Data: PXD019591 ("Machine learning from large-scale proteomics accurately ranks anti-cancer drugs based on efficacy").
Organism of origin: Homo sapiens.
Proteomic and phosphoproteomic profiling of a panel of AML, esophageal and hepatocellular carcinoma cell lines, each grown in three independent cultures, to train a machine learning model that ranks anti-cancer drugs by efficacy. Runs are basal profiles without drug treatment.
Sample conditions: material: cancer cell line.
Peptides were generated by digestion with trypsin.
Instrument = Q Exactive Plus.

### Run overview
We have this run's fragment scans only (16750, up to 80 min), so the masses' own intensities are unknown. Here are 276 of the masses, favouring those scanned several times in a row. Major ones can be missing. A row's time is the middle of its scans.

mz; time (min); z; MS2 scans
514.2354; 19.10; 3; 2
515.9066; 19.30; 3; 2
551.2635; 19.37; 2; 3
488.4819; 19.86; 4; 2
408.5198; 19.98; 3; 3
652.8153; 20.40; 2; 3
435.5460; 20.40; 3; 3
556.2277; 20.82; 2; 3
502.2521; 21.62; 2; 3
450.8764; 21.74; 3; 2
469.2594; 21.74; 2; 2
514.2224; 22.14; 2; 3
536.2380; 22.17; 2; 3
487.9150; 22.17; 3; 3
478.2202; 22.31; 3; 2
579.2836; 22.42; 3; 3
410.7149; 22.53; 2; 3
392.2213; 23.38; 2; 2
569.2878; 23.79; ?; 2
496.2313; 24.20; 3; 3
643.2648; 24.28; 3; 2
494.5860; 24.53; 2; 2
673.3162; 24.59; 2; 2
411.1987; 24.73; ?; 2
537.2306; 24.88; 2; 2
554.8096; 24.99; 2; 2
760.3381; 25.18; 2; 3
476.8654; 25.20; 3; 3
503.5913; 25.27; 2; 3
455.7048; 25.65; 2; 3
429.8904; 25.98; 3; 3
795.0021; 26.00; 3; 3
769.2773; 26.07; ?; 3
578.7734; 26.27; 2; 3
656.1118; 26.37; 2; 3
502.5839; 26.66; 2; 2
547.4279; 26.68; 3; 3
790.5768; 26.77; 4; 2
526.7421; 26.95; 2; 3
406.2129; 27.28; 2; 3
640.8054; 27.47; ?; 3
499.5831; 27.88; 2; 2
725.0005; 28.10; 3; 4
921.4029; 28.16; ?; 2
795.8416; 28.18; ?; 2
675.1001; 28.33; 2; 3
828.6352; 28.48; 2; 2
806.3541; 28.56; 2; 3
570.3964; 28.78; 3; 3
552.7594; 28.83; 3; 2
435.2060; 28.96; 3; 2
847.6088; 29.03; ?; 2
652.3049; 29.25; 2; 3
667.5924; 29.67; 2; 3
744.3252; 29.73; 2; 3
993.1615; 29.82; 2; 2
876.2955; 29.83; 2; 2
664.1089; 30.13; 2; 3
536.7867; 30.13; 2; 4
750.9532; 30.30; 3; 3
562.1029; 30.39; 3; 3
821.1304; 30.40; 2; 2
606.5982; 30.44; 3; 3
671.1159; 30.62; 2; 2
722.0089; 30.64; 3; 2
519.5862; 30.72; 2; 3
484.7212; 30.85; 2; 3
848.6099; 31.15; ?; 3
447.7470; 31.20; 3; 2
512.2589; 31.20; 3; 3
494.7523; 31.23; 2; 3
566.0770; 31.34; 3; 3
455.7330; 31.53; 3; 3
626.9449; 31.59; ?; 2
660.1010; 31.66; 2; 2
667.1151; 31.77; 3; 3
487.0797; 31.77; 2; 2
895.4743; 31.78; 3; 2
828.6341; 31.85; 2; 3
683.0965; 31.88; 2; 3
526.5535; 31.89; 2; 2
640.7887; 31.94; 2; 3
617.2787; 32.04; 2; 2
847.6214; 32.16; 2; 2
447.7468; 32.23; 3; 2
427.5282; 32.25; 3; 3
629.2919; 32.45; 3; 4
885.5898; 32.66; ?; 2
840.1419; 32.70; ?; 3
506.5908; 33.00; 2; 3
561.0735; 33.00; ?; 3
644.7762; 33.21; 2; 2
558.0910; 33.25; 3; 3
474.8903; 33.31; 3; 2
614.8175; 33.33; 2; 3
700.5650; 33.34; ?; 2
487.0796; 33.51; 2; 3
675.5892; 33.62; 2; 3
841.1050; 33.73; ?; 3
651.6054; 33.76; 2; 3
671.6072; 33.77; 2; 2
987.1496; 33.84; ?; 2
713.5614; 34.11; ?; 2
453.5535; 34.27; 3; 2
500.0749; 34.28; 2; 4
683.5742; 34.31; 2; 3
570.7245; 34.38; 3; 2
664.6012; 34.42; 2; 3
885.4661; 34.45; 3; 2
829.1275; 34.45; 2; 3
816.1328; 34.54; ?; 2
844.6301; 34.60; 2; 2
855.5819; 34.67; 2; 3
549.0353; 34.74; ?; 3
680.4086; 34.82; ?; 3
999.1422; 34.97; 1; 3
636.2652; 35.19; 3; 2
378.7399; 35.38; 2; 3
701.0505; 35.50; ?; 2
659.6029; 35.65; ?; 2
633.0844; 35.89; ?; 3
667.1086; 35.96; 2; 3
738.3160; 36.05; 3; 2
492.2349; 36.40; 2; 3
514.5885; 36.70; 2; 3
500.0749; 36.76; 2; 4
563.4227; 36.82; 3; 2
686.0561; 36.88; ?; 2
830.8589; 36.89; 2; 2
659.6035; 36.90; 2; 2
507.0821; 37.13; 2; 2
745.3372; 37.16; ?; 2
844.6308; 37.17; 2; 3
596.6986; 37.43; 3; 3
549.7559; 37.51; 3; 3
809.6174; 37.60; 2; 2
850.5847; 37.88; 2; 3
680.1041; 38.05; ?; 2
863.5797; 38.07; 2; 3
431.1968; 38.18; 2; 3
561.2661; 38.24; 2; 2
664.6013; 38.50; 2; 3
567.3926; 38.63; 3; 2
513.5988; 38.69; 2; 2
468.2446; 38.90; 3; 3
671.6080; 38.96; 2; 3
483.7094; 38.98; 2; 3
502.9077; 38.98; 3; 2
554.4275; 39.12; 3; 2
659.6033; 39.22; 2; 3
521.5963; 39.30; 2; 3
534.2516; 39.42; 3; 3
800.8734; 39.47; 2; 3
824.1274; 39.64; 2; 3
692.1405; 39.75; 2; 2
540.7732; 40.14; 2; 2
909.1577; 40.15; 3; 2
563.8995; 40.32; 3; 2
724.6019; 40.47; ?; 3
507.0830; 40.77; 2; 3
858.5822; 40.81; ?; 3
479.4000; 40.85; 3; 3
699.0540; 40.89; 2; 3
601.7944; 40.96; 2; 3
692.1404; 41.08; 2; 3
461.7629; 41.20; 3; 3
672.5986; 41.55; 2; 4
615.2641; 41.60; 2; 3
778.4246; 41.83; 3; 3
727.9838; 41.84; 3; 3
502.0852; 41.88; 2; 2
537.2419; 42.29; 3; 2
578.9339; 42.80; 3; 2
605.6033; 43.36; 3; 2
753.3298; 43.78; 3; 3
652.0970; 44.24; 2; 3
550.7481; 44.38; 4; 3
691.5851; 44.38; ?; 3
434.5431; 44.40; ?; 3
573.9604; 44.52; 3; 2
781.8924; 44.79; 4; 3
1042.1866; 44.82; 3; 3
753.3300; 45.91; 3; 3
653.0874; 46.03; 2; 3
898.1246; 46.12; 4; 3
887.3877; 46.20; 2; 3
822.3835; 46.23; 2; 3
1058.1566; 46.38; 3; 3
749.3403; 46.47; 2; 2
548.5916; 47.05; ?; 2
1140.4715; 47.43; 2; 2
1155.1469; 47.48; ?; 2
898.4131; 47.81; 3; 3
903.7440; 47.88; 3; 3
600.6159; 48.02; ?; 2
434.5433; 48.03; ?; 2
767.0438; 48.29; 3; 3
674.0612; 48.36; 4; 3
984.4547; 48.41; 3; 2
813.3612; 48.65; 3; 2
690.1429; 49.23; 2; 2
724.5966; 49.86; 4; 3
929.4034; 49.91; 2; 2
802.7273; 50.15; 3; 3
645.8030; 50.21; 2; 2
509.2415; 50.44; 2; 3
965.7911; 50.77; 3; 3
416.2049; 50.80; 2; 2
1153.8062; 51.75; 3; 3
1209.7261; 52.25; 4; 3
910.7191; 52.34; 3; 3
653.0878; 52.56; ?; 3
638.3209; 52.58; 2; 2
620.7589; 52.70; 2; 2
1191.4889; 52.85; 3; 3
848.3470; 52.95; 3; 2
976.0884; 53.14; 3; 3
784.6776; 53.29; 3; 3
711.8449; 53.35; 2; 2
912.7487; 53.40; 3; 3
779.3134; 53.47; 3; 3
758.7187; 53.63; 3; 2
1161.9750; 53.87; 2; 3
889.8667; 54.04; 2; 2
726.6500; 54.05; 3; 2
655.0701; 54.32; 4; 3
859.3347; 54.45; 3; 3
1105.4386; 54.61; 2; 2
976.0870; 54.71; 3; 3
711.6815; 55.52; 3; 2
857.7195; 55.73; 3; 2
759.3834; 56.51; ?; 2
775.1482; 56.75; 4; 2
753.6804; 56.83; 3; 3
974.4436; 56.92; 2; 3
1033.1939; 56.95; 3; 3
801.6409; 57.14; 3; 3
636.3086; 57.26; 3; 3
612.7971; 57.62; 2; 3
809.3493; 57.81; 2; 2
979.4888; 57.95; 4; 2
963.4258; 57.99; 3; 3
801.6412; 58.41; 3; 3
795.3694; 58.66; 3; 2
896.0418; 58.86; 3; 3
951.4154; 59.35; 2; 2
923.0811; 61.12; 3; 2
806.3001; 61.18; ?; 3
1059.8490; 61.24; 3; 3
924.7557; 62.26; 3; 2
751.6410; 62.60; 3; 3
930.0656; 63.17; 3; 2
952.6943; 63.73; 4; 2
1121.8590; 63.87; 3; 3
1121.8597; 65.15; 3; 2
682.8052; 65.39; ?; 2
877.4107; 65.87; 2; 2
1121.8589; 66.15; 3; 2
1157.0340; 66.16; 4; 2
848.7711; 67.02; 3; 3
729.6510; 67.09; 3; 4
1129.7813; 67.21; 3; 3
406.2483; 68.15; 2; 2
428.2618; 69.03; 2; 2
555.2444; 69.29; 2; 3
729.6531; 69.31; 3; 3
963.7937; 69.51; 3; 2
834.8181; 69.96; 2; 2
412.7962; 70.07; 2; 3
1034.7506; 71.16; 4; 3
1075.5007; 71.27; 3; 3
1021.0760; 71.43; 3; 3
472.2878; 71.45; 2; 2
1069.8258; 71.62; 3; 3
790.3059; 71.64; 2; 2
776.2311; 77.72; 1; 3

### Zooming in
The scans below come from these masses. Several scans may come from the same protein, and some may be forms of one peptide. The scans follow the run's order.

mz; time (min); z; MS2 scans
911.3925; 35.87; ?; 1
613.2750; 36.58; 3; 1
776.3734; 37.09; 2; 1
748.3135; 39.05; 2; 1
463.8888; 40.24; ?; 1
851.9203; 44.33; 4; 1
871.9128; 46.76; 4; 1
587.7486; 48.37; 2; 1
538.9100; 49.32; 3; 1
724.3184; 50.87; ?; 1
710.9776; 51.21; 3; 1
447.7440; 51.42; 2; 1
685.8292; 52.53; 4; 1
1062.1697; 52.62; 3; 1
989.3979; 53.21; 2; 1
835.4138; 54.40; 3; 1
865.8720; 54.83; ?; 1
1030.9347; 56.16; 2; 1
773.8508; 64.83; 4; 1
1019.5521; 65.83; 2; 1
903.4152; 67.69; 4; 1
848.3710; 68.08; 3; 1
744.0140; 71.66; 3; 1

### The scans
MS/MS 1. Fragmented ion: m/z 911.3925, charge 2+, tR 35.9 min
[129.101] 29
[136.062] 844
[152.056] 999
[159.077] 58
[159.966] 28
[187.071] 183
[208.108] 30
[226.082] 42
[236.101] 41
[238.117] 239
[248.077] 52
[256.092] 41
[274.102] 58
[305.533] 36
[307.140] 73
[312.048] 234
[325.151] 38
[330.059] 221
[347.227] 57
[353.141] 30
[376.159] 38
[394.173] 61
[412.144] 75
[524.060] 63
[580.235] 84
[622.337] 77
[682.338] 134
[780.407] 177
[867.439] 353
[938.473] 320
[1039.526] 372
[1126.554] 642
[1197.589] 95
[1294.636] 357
Best hit: DASSS(+79.97)PASTASSASSTSLK (confidence 95%)
From: Transducin-like enhancer protein 1 (TLE1, Q04724)
Peak labels:
[129.101] 29 (y1-H2O)
[136.062] 844 (?)
[152.056] 999 (?)
[159.077] 58 (a2)
[159.966] 28 (?)
[187.071] 183 (b2)
[208.108] 30 (?)
[226.082] 42 (?)
[236.101] 41 (?)
[238.117] 239 (?)
[248.077] 52 (?)
[256.092] 41 (b3-H2O)
[274.102] 58 (b3)
[305.533] 36 (?)
[307.140] 73 (?)
[312.048] 234 (?)
[325.151] 38 (?)
[330.059] 221 (?)
[347.227] 57 (y3)
[353.141] 30 (?)
[376.159] 38 (?)
[394.173] 61 (?)
[412.144] 75 (?)
[524.060] 63 (?)
[580.235] 84 (?)
[622.337] 77 (y6)
[682.338] 134 (y15-H3PO4++)
[780.407] 177 (y8)
[867.439] 353 (y9)
[938.473] 320 (y10)
[1039.526] 372 (y11)
[1126.554] 642 (y12)
[1197.589] 95 (y13)
[1294.636] 357 (y14)

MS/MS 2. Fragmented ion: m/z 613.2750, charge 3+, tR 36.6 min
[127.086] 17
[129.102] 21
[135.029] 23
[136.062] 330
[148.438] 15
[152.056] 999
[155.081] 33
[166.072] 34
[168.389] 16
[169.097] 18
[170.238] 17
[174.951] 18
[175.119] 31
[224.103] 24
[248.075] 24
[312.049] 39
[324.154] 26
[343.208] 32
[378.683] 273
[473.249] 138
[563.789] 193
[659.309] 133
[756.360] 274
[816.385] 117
Best hit: TPAPPEPGS(+79.97)PAPGEGPSGR (confidence 65%); alternatively T(+79.97)PAPPEPGSPAPGEGPSGR (confidence 25%)
Too few site-determining ions to place the modification firmly.
From: TCF3 fusion partner (TFPT, P0C1Z6)
Peak labels, assuming the first:
[127.086] 17 (?)
[129.102] 21 (?)
[135.029] 23 (?)
[136.062] 330 (?)
[148.438] 15 (?)
[152.056] 999 (?)
[155.081] 33 (?)
[166.072] 34 (?)
[168.389] 16 (?)
[169.097] 18 (?)
[170.238] 17 (?)
[174.951] 18 (?)
[175.119] 31 (y1)
[224.103] 24 (?)
[248.075] 24 (?)
[312.049] 39 (?)
[324.154] 26 (internal PPE)
[343.208] 32 (?)
[378.683] 273 (y8++)
[473.249] 138 (y5)
[563.789] 193 (?)
[659.309] 133 (y7)
[756.360] 274 (y8)
[816.385] 117 (b9-H3PO4)

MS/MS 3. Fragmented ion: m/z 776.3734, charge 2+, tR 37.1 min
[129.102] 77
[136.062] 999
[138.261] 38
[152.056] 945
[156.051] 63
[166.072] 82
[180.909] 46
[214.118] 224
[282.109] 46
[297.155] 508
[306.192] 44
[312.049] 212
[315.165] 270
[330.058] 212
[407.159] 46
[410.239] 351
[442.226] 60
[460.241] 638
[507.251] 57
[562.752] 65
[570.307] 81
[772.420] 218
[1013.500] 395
Best hit: no confident match

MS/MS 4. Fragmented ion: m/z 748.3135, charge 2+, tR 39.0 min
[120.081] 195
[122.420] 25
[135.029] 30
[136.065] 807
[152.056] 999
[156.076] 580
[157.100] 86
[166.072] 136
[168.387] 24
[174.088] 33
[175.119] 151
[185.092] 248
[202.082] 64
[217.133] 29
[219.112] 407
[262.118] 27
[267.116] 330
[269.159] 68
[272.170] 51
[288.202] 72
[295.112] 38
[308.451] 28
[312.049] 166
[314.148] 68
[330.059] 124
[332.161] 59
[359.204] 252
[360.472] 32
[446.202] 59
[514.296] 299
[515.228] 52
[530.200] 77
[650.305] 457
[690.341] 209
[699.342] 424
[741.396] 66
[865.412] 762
Best hit: SPFNSPS(+79.97)PQDSPR (confidence 80%); alternatively SPFNS(+79.97)PSPQDSPR (confidence 20%)
Too few site-determining ions to place the modification firmly.
From: Nuclear factor 1 C-type (NFIC, P08651)
Peak labels, assuming the first:
[120.081] 195 (imm F)
[122.420] 25 (?)
[135.029] 30 (?)
[136.065] 807 (?)
[152.056] 999 (?)
[156.076] 580 (?)
[157.100] 86 (a2)
[166.072] 136 (?)
[168.387] 24 (?)
[174.088] 33 (?)
[175.119] 151 (y1)
[185.092] 248 (b2)
[202.082] 64 (?)
[217.133] 29 (?)
[219.112] 407 (?)
[262.118] 27 (?)
[267.116] 330 (?)
[269.159] 68 (?)
[272.170] 51 (y2)
[288.202] 72 (?)
[295.112] 38 (?)
[308.451] 28 (?)
[312.049] 166 (?)
[314.148] 68 (b3-H2O)
[330.059] 124 (?)
[332.161] 59 (b3)
[359.204] 252 (y3)
[360.472] 32 (?)
[446.202] 59 (b4)
[514.296] 299 (?)
[515.228] 52 (b5-H2O)
[530.200] 77 (?)
[650.305] 457 (?)
[690.341] 209 (?)
[699.342] 424 (y6)
[741.396] 66 (?)
[865.412] 762 (y8-H3PO4)

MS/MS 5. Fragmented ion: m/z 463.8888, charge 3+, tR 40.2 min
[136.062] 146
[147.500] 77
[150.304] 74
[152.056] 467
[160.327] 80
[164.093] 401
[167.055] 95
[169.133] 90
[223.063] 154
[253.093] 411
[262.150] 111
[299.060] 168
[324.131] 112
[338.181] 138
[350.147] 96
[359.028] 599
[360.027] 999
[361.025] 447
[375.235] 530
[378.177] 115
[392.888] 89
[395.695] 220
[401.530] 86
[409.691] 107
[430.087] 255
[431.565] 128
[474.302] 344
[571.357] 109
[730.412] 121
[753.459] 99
Best hit: DHASQLS(+79.97)PVLSR (confidence 90%); alternatively DHAS(+79.97)QLSPVLSR (confidence 10%)
Too few site-determining ions to place the modification firmly.
From: Zinc finger CCCH domain-containing protein 3 (ZC3H3, Q8IXZ2)
Peak labels, assuming the first:
[136.062] 146 (?)
[147.500] 77 (?)
[150.304] 74 (?)
[152.056] 467 (?)
[160.327] 80 (?)
[164.093] 401 (?)
[167.055] 95 (?)
[169.133] 90 (?)
[223.063] 154 (?)
[253.093] 411 (b2)
[262.150] 111 (y2)
[299.060] 168 (?)
[324.131] 112 (b3)
[338.181] 138 (?)
[350.147] 96 (?)
[359.028] 599 (?)
[360.027] 999 (?)
[361.025] 447 (?)
[375.235] 530 (y3)
[378.177] 115 (?)
[392.888] 89 (?)
[395.695] 220 (?)
[401.530] 86 (?)
[409.691] 107 (b8-H3PO4++)
[430.087] 255 (?)
[431.565] 128 (?)
[474.302] 344 (y4)
[571.357] 109 (y5)
[730.412] 121 (?)
[753.459] 99 (y7-H3PO4)

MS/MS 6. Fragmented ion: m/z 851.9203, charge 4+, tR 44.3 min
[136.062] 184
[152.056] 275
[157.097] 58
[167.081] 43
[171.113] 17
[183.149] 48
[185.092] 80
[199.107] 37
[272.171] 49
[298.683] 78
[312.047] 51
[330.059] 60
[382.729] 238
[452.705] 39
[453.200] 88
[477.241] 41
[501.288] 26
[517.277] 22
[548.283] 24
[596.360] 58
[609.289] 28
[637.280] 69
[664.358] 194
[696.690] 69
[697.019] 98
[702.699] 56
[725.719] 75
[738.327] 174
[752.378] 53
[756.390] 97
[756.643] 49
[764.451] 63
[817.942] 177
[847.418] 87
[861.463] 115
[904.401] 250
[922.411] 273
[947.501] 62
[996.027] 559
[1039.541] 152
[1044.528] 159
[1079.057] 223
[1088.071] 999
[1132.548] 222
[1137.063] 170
Best hit: TPSPPEEPSPLPSPTASPNHTLAPAS(+79.97)PAPARPR (confidence 85%)
From: Amphiphysin (AMPH, P49418)
Peak labels:
[136.062] 184 (?)
[152.056] 275 (?)
[157.097] 58 (internal PS-CO)
[167.081] 43 (internal PS-H2O)
[171.113] 17 (a2)
[183.149] 48 (?)
[185.092] 80 (internal PS)
[199.107] 37 (b2)
[272.171] 49 (y2)
[298.683] 78 (y5++)
[312.047] 51 (?)
[330.059] 60 (?)
[382.729] 238 (y7++)
[452.705] 39 (?)
[453.200] 88 (internal PPEE)
[477.241] 41 (?)
[501.288] 26 (y10-H3PO4++)
[517.277] 22 (?)
[548.283] 24 (?)
[596.360] 58 (y5)
[609.289] 28 (b6)
[637.280] 69 (internal PSPPEE)
[664.358] 194 (?)
[696.690] 69 (?)
[697.019] 98 (y20+++)
[702.699] 56 (?)
[725.719] 75 (?)
[738.327] 174 (b7)
[752.378] 53 (y14-H2O++)
[756.390] 97 (?)
[756.643] 49 (?)
[764.451] 63 (y7)
[817.942] 177 (y16-H3PO4++)
[847.418] 87 (prec-H2O++++)
[861.463] 115 (y17-H3PO4++)
[904.401] 250 (b9-H2O)
[922.411] 273 (b9)
[947.501] 62 (y19-H3PO4++)
[996.027] 559 (y20-H3PO4++)
[1039.541] 152 (y21-H3PO4++)
[1044.528] 159 (?)
[1079.057] 223 (?)
[1088.071] 999 (y22-H3PO4++)
[1132.548] 222 (b11)
[1137.063] 170 (y22++)

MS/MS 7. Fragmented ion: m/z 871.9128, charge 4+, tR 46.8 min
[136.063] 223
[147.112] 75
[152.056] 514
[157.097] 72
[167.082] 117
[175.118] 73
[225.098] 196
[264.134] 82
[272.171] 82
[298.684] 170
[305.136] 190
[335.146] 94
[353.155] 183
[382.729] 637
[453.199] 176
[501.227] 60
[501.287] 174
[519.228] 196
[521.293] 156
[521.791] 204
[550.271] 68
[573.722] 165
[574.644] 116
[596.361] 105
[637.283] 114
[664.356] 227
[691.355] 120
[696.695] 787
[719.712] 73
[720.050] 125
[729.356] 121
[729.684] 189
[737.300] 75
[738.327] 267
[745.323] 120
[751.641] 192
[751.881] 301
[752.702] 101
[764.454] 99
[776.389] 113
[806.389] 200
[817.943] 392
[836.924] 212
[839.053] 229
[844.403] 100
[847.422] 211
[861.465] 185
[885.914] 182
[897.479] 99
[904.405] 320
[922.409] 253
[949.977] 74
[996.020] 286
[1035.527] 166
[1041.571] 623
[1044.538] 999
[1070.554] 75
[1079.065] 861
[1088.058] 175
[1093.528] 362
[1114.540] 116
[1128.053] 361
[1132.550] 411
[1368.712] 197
Compared with scan 6, this peptide measures about 79.97 Da heavier. Shared peaks include scan 6's b7, b9, b11, y2, y5, y5++, y7 and y7++.
Best hit: TPSPPEEPSPLPS(+79.97)PTASPNHTLAPAS(+79.97)PAPARPR (confidence 80%)
From: Amphiphysin (AMPH, P49418), if the peptide is right
Peak labels:
[136.063] 223 (?)
[147.112] 75 (?)
[152.056] 514 (?)
[157.097] 72 (?)
[167.082] 117 (?)
[175.118] 73 (y1)
[225.098] 196 (?)
[264.134] 82 (?)
[272.171] 82 (y2)
[298.684] 170 (y5++)
[305.136] 190 (?)
[335.146] 94 (internal NHT-H2O)
[353.155] 183 (internal NHT)
[382.729] 637 (y7++)
[453.199] 176 (internal PPEE)
[501.227] 60 (?)
[501.287] 174 (y10-H3PO4++)
[519.228] 196 (?)
[521.293] 156 (?)
[521.791] 204 (?)
[550.271] 68 (y10++)
[573.722] 165 (?)
[574.644] 116 (?)
[596.361] 105 (y5)
[637.283] 114 (internal PSPPEE)
[664.356] 227 (?)
[691.355] 120 (?)
[696.695] 787 (?)
[719.712] 73 (?)
[720.050] 125 (?)
[729.356] 121 (?)
[729.684] 189 (?)
[737.300] 75 (?)
[738.327] 267 (b7)
[745.323] 120 (?)
[751.641] 192 (?)
[751.881] 301 (?)
[752.702] 101 (?)
[764.454] 99 (y7)
[776.389] 113 (?)
[806.389] 200 (?)
[817.943] 392 (y16-H3PO4++)
[836.924] 212 (?)
[839.053] 229 (?)
[844.403] 100 (?)
[847.422] 211 (prec-H3PO4++++)
[861.465] 185 (y17-H3PO4++)
[885.914] 182 (?)
[897.479] 99 (?)
[904.405] 320 (b9-H2O)
[922.409] 253 (b9)
[949.977] 74 (?)
[996.020] 286 (y20-H3PO4++)
[1035.527] 166 (?)
[1041.571] 623 (?)
[1044.538] 999 (?)
[1070.554] 75 (?)
[1079.065] 861 (?)
[1088.058] 175 (?)
[1093.528] 362 (?)
[1114.540] 116 (b11-H2O)
[1128.053] 361 (y22-H3PO4++)
[1132.550] 411 (b11)
[1368.712] 197 (?)

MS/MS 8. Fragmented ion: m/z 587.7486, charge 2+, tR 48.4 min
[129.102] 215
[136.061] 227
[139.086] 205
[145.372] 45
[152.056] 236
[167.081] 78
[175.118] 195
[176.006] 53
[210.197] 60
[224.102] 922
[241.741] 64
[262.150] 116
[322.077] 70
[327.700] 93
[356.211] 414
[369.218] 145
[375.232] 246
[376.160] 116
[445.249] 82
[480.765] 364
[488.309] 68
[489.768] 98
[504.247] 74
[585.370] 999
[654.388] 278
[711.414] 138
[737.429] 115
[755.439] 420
Best hit: S(+79.97)PGTS(+79.97)PLLSR (confidence 99%)
From: La-related protein 6 (LARP6, Q9BRS8)
Peak labels:
[129.102] 215 (?)
[136.061] 227 (?)
[139.086] 205 (?)
[145.372] 45 (?)
[152.056] 236 (?)
[167.081] 78 (b2-H3PO4)
[175.118] 195 (y1)
[176.006] 53 (?)
[210.197] 60 (?)
[224.102] 922 (b3-H3PO4)
[241.741] 64 (?)
[262.150] 116 (y2)
[322.077] 70 (b3)
[327.700] 93 (y6-H3PO4++)
[356.211] 414 (?)
[369.218] 145 (?)
[375.232] 246 (y3)
[376.160] 116 (?)
[445.249] 82 (?)
[480.765] 364 (?)
[488.309] 68 (y4)
[489.768] 98 (?)
[504.247] 74 (y9++)
[585.370] 999 (y5)
[654.388] 278 (y6-H3PO4)
[711.414] 138 (?)
[737.429] 115 (?)
[755.439] 420 (y7-H3PO4)

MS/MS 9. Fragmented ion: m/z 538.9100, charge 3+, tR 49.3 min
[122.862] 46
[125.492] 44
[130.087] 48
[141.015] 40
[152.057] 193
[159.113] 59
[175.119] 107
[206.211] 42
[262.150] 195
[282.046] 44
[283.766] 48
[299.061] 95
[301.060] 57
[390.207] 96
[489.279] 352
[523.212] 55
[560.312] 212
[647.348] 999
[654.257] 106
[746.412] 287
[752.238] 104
Best hit: MDS(+79.97)PSATVVSAVQSR (confidence 70%); alternatively MDSPS(+79.97)ATVVSAVQSR (confidence 20%); alternatively MDSPSAT(+79.97)VVSAVQSR (confidence 10%)
Too few site-determining ions to place the modification firmly.
From: Keratin, type II cytoskeletal 80 (KRT80, Q6KB66) (or a close relative), a common contaminant
Peak labels, assuming the first:
[122.862] 46 (?)
[125.492] 44 (?)
[130.087] 48 (?)
[141.015] 40 (?)
[152.057] 193 (?)
[159.113] 59 (?)
[175.119] 107 (y1)
[206.211] 42 (?)
[262.150] 195 (y2)
[282.046] 44 (?)
[283.766] 48 (?)
[299.061] 95 (?)
[301.060] 57 (?)
[390.207] 96 (y3)
[489.279] 352 (y4)
[523.212] 55 (?)
[560.312] 212 (y5)
[647.348] 999 (y6)
[654.257] 106 (?)
[746.412] 287 (y7)
[752.238] 104 (b7-H2O)

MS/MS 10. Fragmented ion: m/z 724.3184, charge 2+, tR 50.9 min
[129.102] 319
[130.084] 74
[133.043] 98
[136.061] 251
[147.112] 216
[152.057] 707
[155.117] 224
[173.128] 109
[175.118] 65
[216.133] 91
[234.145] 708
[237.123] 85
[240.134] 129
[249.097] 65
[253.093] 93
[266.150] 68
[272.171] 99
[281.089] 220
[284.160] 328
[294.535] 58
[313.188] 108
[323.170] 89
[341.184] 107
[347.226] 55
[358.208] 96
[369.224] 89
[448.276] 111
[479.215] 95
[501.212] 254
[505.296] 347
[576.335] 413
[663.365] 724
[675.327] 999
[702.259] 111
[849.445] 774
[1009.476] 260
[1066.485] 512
Best hit: S(+79.97)LTGC(+57.02)WSAGTISK (confidence 98%)
From: Keratin, type II cytoskeletal 80 (KRT80, Q6KB66) (or a close relative), a common contaminant
Peak labels:
[129.102] 319 (y1-H2O)
[130.084] 74 (y1-NH3)
[133.043] 98 (imm C(cam))
[136.061] 251 (?)
[147.112] 216 (y1)
[152.057] 707 (?)
[155.117] 224 (?)
[173.128] 109 (?)
[175.118] 65 (?)
[216.133] 91 (y2-H2O)
[234.145] 708 (y2)
[237.123] 85 (?)
[240.134] 129 (?)
[249.097] 65 (?)
[253.093] 93 (a2)
[266.150] 68 (?)
[272.171] 99 (?)
[281.089] 220 (b2)
[284.160] 328 (b3-H3PO4)
[294.535] 58 (?)
[313.188] 108 (?)
[323.170] 89 (?)
[341.184] 107 (b4-H3PO4)
[347.226] 55 (y3)
[358.208] 96 (?)
[369.224] 89 (?)
[448.276] 111 (y4)
[479.215] 95 (?)
[501.212] 254 (b5-H3PO4)
[505.296] 347 (y5)
[576.335] 413 (y6)
[663.365] 724 (y7)
[675.327] 999 (prec-H3PO4++)
[702.259] 111 (?)
[849.445] 774 (y8)
[1009.476] 260 (y9)
[1066.485] 512 (?)

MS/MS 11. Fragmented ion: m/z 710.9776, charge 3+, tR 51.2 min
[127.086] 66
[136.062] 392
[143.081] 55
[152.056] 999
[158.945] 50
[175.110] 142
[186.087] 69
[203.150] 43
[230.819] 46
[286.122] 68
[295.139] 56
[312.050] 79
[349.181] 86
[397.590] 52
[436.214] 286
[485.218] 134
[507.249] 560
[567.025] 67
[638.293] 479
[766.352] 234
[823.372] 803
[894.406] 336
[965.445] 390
Best hit: AMTLS(+79.97)PQEEVAAGQMASSSR (confidence 75%); alternatively AMT(+79.97)LSPQEEVAAGQMASSSR (confidence 15%)
Too few site-determining ions to place the modification firmly.
From: Transforming acidic coiled-coil-containing protein 3 (TACC3, Q9Y6A5)
Peak labels, assuming the first:
[127.086] 66 (?)
[136.062] 392 (?)
[143.081] 55 (internal AA)
[152.056] 999 (?)
[158.945] 50 (?)
[175.110] 142 (?)
[186.087] 69 (internal GQ)
[203.150] 43 (?)
[230.819] 46 (?)
[286.122] 68 (b3-H2O)
[295.139] 56 (?)
[312.050] 79 (?)
[349.181] 86 (y3)
[397.590] 52 (?)
[436.214] 286 (y4)
[485.218] 134 (?)
[507.249] 560 (y5)
[567.025] 67 (?)
[638.293] 479 (y6)
[766.352] 234 (y7)
[823.372] 803 (y8)
[894.406] 336 (y9)
[965.445] 390 (y10)

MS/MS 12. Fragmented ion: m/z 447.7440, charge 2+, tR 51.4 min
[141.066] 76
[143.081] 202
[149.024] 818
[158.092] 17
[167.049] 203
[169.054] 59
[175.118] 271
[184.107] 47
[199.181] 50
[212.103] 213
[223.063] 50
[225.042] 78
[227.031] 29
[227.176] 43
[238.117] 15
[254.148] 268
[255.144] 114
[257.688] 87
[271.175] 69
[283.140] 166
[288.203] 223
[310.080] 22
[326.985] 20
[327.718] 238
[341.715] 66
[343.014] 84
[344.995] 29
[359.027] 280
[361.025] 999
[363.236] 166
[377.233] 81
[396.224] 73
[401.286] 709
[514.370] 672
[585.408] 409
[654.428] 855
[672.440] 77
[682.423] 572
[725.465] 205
Best hit: AAS(+79.97)ALLLR (confidence 99%)
From: Iron-sulfur cluster assembly enzyme ISCU (ISCU, Q9H1K1)
Peak labels:
[141.066] 76 (?)
[143.081] 202 (b2)
[149.024] 818 (?)
[158.092] 17 (y1-NH3)
[167.049] 203 (?)
[169.054] 59 (?)
[175.118] 271 (y1)
[184.107] 47 (?)
[199.181] 50 (internal LL-CO)
[212.103] 213 (b3-H3PO4)
[223.063] 50 (?)
[225.042] 78 (?)
[227.031] 29 (?)
[227.176] 43 (internal LL)
[238.117] 15 (?)
[254.148] 268 (?)
[255.144] 114 (?)
[257.688] 87 (y4++)
[271.175] 69 (y2-NH3)
[283.140] 166 (b4-H3PO4)
[288.203] 223 (y2)
[310.080] 22 (b3)
[326.985] 20 (?)
[327.718] 238 (y6-H3PO4++)
[341.715] 66 (?)
[343.014] 84 (?)
[344.995] 29 (?)
[359.027] 280 (?)
[361.025] 999 (?)
[363.236] 166 (y7-H3PO4++)
[377.233] 81 (?)
[396.224] 73 (b5-H3PO4)
[401.286] 709 (y3)
[514.370] 672 (y4)
[585.408] 409 (y5)
[654.428] 855 (y6-H3PO4)
[672.440] 77 (?)
[682.423] 572 (?)
[725.465] 205 (y7-H3PO4)

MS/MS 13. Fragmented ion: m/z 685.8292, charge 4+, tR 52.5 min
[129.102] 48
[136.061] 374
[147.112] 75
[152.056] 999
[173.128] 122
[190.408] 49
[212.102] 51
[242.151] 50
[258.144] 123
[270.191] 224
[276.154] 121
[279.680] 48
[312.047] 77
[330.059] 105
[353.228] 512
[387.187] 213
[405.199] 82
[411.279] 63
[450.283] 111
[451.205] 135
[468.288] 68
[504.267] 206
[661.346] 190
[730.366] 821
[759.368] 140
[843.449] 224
Best hit: RIT(+79.97)PLS(+79.97)LQTQGSSHETLNIVEEK (confidence 75%)
From: Band 4.1-like protein 2 (EPB41L2, O43491), if the peptide is right
Peak labels:
[129.102] 48 (y1-H2O)
[136.061] 374 (?)
[147.112] 75 (y1)
[152.056] 999 (?)
[173.128] 122 (?)
[190.408] 49 (?)
[212.102] 51 (?)
[242.151] 50 (internal LQ)
[258.144] 123 (y2-H2O)
[270.191] 224 (b2)
[276.154] 121 (y2)
[279.680] 48 (?)
[312.047] 77 (?)
[330.059] 105 (?)
[353.228] 512 (b3-H3PO4)
[387.187] 213 (y3-H2O)
[405.199] 82 (y3)
[411.279] 63 (?)
[450.283] 111 (b4-H3PO4)
[451.205] 135 (b3)
[468.288] 68 (?)
[504.267] 206 (y4)
[661.346] 190 (b5)
[730.366] 821 (b6-H3PO4)
[759.368] 140 (?)
[843.449] 224 (b7-H3PO4)

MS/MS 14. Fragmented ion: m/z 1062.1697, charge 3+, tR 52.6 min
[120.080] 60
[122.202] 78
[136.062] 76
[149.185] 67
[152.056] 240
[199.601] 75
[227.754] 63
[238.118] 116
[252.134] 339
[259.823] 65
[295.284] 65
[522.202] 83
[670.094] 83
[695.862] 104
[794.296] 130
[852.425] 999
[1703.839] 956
Best hit: ATT(+79.97)PASTANSDVATIPTDTPLKEENEGFVK (confidence 30%); alternatively ATTPASTANS(+79.97)DVATIPTDTPLKEENEGFVK (confidence 10%); alternatively ATTPAS(+79.97)TANSDVATIPTDTPLKEENEGFVK (confidence 10%); alternatively AT(+79.97)TPASTANSDVATIPTDTPLKEENEGFVK (confidence 5%)
Too few site-determining ions to place the modification firmly.
From: C-Jun-amino-terminal kinase-interacting protein 4 (SPAG9, O60271), if the peptide is right
Peak labels, assuming the first:
[120.080] 60 (imm F)
[122.202] 78 (?)
[136.062] 76 (?)
[149.185] 67 (?)
[152.056] 240 (?)
[199.601] 75 (?)
[227.754] 63 (?)
[238.118] 116 (?)
[252.134] 339 (?)
[259.823] 65 (?)
[295.284] 65 (?)
[522.202] 83 (b5)
[670.094] 83 (?)
[695.862] 104 (y12++)
[794.296] 130 (?)
[852.425] 999 (y15++)
[1703.839] 956 (y15)

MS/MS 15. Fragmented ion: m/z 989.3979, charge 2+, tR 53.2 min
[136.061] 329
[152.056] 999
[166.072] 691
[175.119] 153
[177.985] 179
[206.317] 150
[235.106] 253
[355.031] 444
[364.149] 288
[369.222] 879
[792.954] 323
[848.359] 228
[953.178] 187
Best hit: SFEVEEVET(+79.97)PNST(+79.97)PPR (confidence 65%); alternatively SFEVEEVET(+79.97)PNS(+79.97)TPPR (confidence 25%)
Too few site-determining ions to place the modification firmly.
From: Septin-9 (SEPTIN9, Q9UHD8)
Peak labels, assuming the first:
[136.061] 329 (?)
[152.056] 999 (?)
[166.072] 691 (?)
[175.119] 153 (y1)
[177.985] 179 (?)
[206.317] 150 (?)
[235.106] 253 (b2)
[355.031] 444 (?)
[364.149] 288 (b3)
[369.222] 879 (y3)
[792.954] 323 (?)
[848.359] 228 (y7)
[953.178] 187 (?)

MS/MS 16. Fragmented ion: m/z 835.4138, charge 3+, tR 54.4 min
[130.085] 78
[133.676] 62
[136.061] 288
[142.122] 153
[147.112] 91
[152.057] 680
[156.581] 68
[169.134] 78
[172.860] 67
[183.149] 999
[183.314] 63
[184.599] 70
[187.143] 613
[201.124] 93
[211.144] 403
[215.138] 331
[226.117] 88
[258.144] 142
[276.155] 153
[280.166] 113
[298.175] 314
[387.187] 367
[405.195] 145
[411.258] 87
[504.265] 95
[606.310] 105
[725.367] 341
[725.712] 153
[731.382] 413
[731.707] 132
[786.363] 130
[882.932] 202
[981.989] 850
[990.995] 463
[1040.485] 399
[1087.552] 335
Best hit: ITPLSLQTQGSS(+79.97)HETLNIVEEK (confidence 30%); alternatively ITPLSLQTQGS(+79.97)SHETLNIVEEK (confidence 20%); alternatively ITPLSLQTQGSSHET(+79.97)LNIVEEK (confidence 20%); alternatively ITPLSLQT(+79.97)QGSSHETLNIVEEK (confidence 15%)
Too few site-determining ions to place the modification firmly.
From: Band 4.1-like protein 2 (EPB41L2, O43491)
Peak labels, assuming the first:
[130.085] 78 (y1-NH3)
[133.676] 62 (?)
[136.061] 288 (?)
[142.122] 153 (?)
[147.112] 91 (y1)
[152.057] 680 (?)
[156.581] 68 (?)
[169.134] 78 (?)
[172.860] 67 (?)
[183.149] 999 (?)
[183.314] 63 (?)
[184.599] 70 (?)
[187.143] 613 (a2)
[201.124] 93 (?)
[211.144] 403 (?)
[215.138] 331 (b2)
[226.117] 88 (?)
[258.144] 142 (y2-H2O)
[276.155] 153 (y2)
[280.166] 113 (internal PLS-H2O)
[298.175] 314 (internal PLS)
[387.187] 367 (y3-H2O)
[405.195] 145 (y3)
[411.258] 87 (internal PLSL)
[504.265] 95 (y4)
[606.310] 105 (y10++)
[725.367] 341 (?)
[725.712] 153 (?)
[731.382] 413 (y6)
[731.707] 132 (?)
[786.363] 130 (?)
[882.932] 202 (?)
[981.989] 850 (?)
[990.995] 463 (?)
[1040.485] 399 (y18++)
[1087.552] 335 (?)

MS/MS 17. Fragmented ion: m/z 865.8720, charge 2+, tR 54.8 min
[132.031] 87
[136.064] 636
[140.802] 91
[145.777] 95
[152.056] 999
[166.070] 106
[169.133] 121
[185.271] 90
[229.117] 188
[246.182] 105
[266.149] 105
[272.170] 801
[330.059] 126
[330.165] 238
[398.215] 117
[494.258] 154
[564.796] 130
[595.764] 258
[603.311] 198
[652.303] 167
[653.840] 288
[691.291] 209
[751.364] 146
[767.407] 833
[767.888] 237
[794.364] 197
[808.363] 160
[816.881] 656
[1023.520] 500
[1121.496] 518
Best hit: VETLS(+79.97)PESALQGS(+79.97)PR (confidence 99%)
From: Forkhead box protein C2 (FOXC2, Q99958)
Peak labels:
[132.031] 87 (?)
[136.064] 636 (?)
[140.802] 91 (?)
[145.777] 95 (?)
[152.056] 999 (?)
[166.070] 106 (?)
[169.133] 121 (?)
[185.271] 90 (?)
[229.117] 188 (b2)
[246.182] 105 (?)
[266.149] 105 (?)
[272.170] 801 (y2)
[330.059] 126 (?)
[330.165] 238 (b3)
[398.215] 117 (y4-H3PO4)
[494.258] 154 (?)
[564.796] 130 (?)
[595.764] 258 (y11-H3PO4++)
[603.311] 198 (?)
[652.303] 167 (y12-H3PO4++)
[653.840] 288 (?)
[691.291] 209 (?)
[751.364] 146 (?)
[767.407] 833 (?)
[767.888] 237 (?)
[794.364] 197 (?)
[808.363] 160 (y7)
[816.881] 656 (prec-H3PO4++)
[1023.520] 500 (y10-H3PO4)
[1121.496] 518 (y10)

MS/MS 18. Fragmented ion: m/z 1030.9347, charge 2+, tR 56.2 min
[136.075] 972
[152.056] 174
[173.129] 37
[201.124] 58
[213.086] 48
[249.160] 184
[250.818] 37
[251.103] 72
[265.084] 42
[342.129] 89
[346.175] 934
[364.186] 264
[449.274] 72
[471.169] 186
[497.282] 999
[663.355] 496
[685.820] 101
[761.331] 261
Best hit: ISYIPDEEVSS(+79.97)PS(+79.97)PPQR (confidence 80%); alternatively ISYIPDEEVS(+79.97)SPS(+79.97)PPQR (confidence 10%)
Too few site-determining ions to place the modification firmly.
From: Insulin-like growth factor 2 mRNA-binding protein 2 (IGF2BP2, Q9Y6M1)
Peak labels, assuming the first:
[136.075] 972 (imm Y)
[152.056] 174 (?)
[173.129] 37 (a2)
[201.124] 58 (b2)
[213.086] 48 (internal PD)
[249.160] 184 (?)
[250.818] 37 (?)
[251.103] 72 (internal SY)
[265.084] 42 (?)
[342.129] 89 (internal PDE)
[346.175] 934 (b3-H2O)
[364.186] 264 (b3)
[449.274] 72 (?)
[471.169] 186 (internal PDEE)
[497.282] 999 (y4)
[663.355] 496 (y6-H3PO4)
[685.820] 101 (?)
[761.331] 261 (y6)

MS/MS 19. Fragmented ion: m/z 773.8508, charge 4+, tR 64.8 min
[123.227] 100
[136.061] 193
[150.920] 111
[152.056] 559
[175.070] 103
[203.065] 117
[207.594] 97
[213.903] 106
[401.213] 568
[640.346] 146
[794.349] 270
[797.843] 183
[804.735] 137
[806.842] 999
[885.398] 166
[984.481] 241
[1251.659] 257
Best hit: DSLLDGHFVLATLSDTDSHSQDLGS(+79.97)PER (confidence 60%)
From: Cell cycle checkpoint control protein RAD9A (RAD9A, Q99638), if the peptide is right
Peak labels:
[123.227] 100 (?)
[136.061] 193 (?)
[150.920] 111 (?)
[152.056] 559 (?)
[175.070] 103 (a2)
[203.065] 117 (b2)
[207.594] 97 (?)
[213.903] 106 (?)
[401.213] 568 (y3)
[640.346] 146 (y6-H3PO4)
[794.349] 270 (?)
[797.843] 183 (?)
[804.735] 137 (?)
[806.842] 999 (y15-H3PO4++)
[885.398] 166 (b8)
[984.481] 241 (b9)
[1251.659] 257 (b12-H2O)

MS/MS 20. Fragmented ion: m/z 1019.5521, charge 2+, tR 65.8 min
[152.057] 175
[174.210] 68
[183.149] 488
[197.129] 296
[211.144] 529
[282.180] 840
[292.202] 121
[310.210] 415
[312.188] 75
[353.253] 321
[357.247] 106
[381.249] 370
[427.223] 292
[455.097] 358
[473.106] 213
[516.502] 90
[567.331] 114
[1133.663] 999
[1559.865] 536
Best hit: VPLAPITDPQQLQLS(+79.97)PLK (confidence 90%)
From: Ribonucleoside-diphosphate reductase subunit M2 (RRM2, P31350)
Peak labels:
[152.057] 175 (?)
[174.210] 68 (?)
[183.149] 488 (internal PL-CO)
[197.129] 296 (b2)
[211.144] 529 (internal PL)
[282.180] 840 (internal PLA)
[292.202] 121 (b3-H2O)
[310.210] 415 (b3)
[312.188] 75 (?)
[353.253] 321 (a4)
[357.247] 106 (y3)
[381.249] 370 (b4)
[427.223] 292 (?)
[455.097] 358 (?)
[473.106] 213 (?)
[516.502] 90 (?)
[567.331] 114 (y10-H3PO4++)
[1133.663] 999 (y10-H3PO4)
[1559.865] 536 (y14-H3PO4)

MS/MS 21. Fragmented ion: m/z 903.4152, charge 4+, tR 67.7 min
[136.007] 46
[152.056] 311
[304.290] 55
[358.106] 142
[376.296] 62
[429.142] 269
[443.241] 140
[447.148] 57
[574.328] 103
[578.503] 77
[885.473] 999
Best hit: (+42.01)-MDS(+79.97)AGQDINLNSPNKGLLSDSMTDVPVDTGVAAR (confidence 30%); alternatively (+42.01)-MDSAGQDINLNS(+79.97)PNKGLLSDSMTDVPVDTGVAAR (confidence 20%)
Too few site-determining ions to place the modification firmly.
From: Tumor protein D54 (TPD52L2, O43399), if the peptide is right
Peak labels, assuming the first:
[136.007] 46 (?)
[152.056] 311 (?)
[304.290] 55 (?)
[358.106] 142 (b3-H3PO4)
[376.296] 62 (?)
[429.142] 269 (b4-H3PO4)
[443.241] 140 (y9++)
[447.148] 57 (?)
[574.328] 103 (y6)
[578.503] 77 (?)
[885.473] 999 (y9)

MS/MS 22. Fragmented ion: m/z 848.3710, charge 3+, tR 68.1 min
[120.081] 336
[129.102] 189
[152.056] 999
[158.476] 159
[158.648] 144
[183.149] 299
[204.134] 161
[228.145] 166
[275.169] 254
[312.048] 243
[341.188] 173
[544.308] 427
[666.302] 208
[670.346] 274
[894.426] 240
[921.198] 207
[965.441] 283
Best hit: PIGPDDAIDALSSDFTC(+57.02)GS(+79.97)PTAAGK (confidence 85%)
From: Calpastatin (CAST, P20810)
Peak labels:
[120.081] 336 (imm F)
[129.102] 189 (y1-H2O)
[152.056] 999 (?)
[158.476] 159 (?)
[158.648] 144 (?)
[183.149] 299 (a2)
[204.134] 161 (y2)
[228.145] 166 (?)
[275.169] 254 (y3)
[312.048] 243 (?)
[341.188] 173 (?)
[544.308] 427 (y6)
[666.302] 208 (b7)
[670.346] 274 (y8-H3PO4)
[894.426] 240 (b9)
[921.198] 207 (?)
[965.441] 283 (b10)

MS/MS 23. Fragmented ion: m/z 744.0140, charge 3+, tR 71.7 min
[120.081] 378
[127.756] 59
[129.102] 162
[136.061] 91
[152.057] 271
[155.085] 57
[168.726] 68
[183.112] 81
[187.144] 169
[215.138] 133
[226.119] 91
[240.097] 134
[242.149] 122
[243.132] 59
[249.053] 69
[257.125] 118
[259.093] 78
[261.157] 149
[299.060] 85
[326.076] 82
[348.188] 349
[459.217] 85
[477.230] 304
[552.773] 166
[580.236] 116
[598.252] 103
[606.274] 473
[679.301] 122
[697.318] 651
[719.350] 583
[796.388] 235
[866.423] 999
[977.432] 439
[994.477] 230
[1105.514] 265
Best hit: TGS(+79.97)PGSEVVTLQQFLEESNK (confidence 75%); alternatively T(+79.97)GSPGSEVVTLQQFLEESNK (confidence 15%); alternatively TGSPGS(+79.97)EVVTLQQFLEESNK (confidence 5%)
Too few site-determining ions to place the modification firmly.
From: Girdin (CCDC88A, Q3V6T2)
Peak labels, assuming the first:
[120.081] 378 (imm F)
[127.756] 59 (?)
[129.102] 162 (y1-H2O)
[136.061] 91 (?)
[152.057] 271 (?)
[155.085] 57 (?)
[168.726] 68 (?)
[183.112] 81 (?)
[187.144] 169 (internal TL-CO)
[215.138] 133 (internal TL)
[226.119] 91 (?)
[240.097] 134 (?)
[242.149] 122 (internal LQ)
[243.132] 59 (internal LE)
[249.053] 69 (?)
[257.125] 118 (internal QQ)
[259.093] 78 (internal EE)
[261.157] 149 (y2)
[299.060] 85 (?)
[326.076] 82 (b3)
[348.188] 349 (y3)
[459.217] 85 (y4-H2O)
[477.230] 304 (y4)
[552.773] 166 (y9-H2O++)
[580.236] 116 (?)
[598.252] 103 (b7-H3PO4)
[606.274] 473 (y5)
[679.301] 122 (?)
[697.318] 651 (b8-H3PO4)
[719.350] 583 (y6)
[796.388] 235 (b9-H3PO4)
[866.423] 999 (y7)
[977.432] 439 (?)
[994.477] 230 (y8)
[1105.514] 265 (y9-NH3)

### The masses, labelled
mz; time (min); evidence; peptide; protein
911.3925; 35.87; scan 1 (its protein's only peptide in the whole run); DASSS(+79.97)PASTASSASSTSLK; TLE1 (rests on one peptide)
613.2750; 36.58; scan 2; TPAPPEPGS(+79.97)PAPGEGPSGR (site uncertain); TFPT
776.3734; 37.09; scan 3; unlabelled; -
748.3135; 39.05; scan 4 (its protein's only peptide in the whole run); SPFNSPS(+79.97)PQDSPR (site uncertain); NFIC (rests on one peptide)
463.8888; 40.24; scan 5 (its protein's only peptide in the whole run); DHASQLS(+79.97)PVLSR (site uncertain); ZC3H3 (rests on one peptide)
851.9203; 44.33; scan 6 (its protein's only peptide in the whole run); TPSPPEEPSPLPSPTASPNHTLAPAS(+79.97)PAPARPR; AMPH (rests on one peptide)
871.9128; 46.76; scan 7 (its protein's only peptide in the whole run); TPSPPEEPSPLPS(+79.97)PTASPNHTLAPAS(+79.97)PAPARPR (uncertain); AMPH, if the peptide is right (rests on one peptide)
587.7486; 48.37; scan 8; S(+79.97)PGTS(+79.97)PLLSR; LARP6
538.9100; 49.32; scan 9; MDS(+79.97)PSATVVSAVQSR (site uncertain); KRT80 (or a close relative), a contaminant
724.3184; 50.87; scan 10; S(+79.97)LTGC(+57.02)WSAGTISK; KRT80 (or a close relative), a contaminant
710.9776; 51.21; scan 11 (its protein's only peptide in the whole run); AMTLS(+79.97)PQEEVAAGQMASSSR (site uncertain); TACC3 (rests on one peptide)
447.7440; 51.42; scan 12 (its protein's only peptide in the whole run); AAS(+79.97)ALLLR; ISCU (rests on one peptide)
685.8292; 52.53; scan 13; RIT(+79.97)PLS(+79.97)LQTQGSSHETLNIVEEK (uncertain); EPB41L2, if the peptide is right
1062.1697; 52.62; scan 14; ATT(+79.97)PASTANSDVATIPTDTPLKEENEGFVK (only a guess); SPAG9, if the peptide is right
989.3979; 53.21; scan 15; SFEVEEVET(+79.97)PNST(+79.97)PPR (site uncertain); SEPTIN9
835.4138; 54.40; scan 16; ITPLSLQTQGSS(+79.97)HETLNIVEEK (site uncertain); EPB41L2
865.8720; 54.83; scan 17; VETLS(+79.97)PESALQGS(+79.97)PR; FOXC2
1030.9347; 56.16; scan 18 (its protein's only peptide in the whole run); ISYIPDEEVSS(+79.97)PS(+79.97)PPQR (site uncertain); IGF2BP2 (rests on one peptide)
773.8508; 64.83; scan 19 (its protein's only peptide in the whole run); DSLLDGHFVLATLSDTDSHSQDLGS(+79.97)PER (uncertain); RAD9A, if the peptide is right (rests on one peptide)
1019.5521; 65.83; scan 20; VPLAPITDPQQLQLS(+79.97)PLK; RRM2
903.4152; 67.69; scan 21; (+42.01)-MDS(+79.97)AGQDINLNSPNKGLLSDSMTDVPVDTGVAAR (only a guess); TPD52L2, if the peptide is right
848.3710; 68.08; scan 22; PIGPDDAIDALSSDFTC(+57.02)GS(+79.97)PTAAGK; CAST
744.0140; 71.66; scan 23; TGS(+79.97)PGSEVVTLQQFLEESNK (site uncertain); CCDC88A

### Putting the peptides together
- Scans 9 and 10: 2 peptides of Keratin, type II cytoskeletal 80 (KRT80, Q6KB66), a common contaminant. These scans cover residues 45-57 and 394-408 of its 452 residues.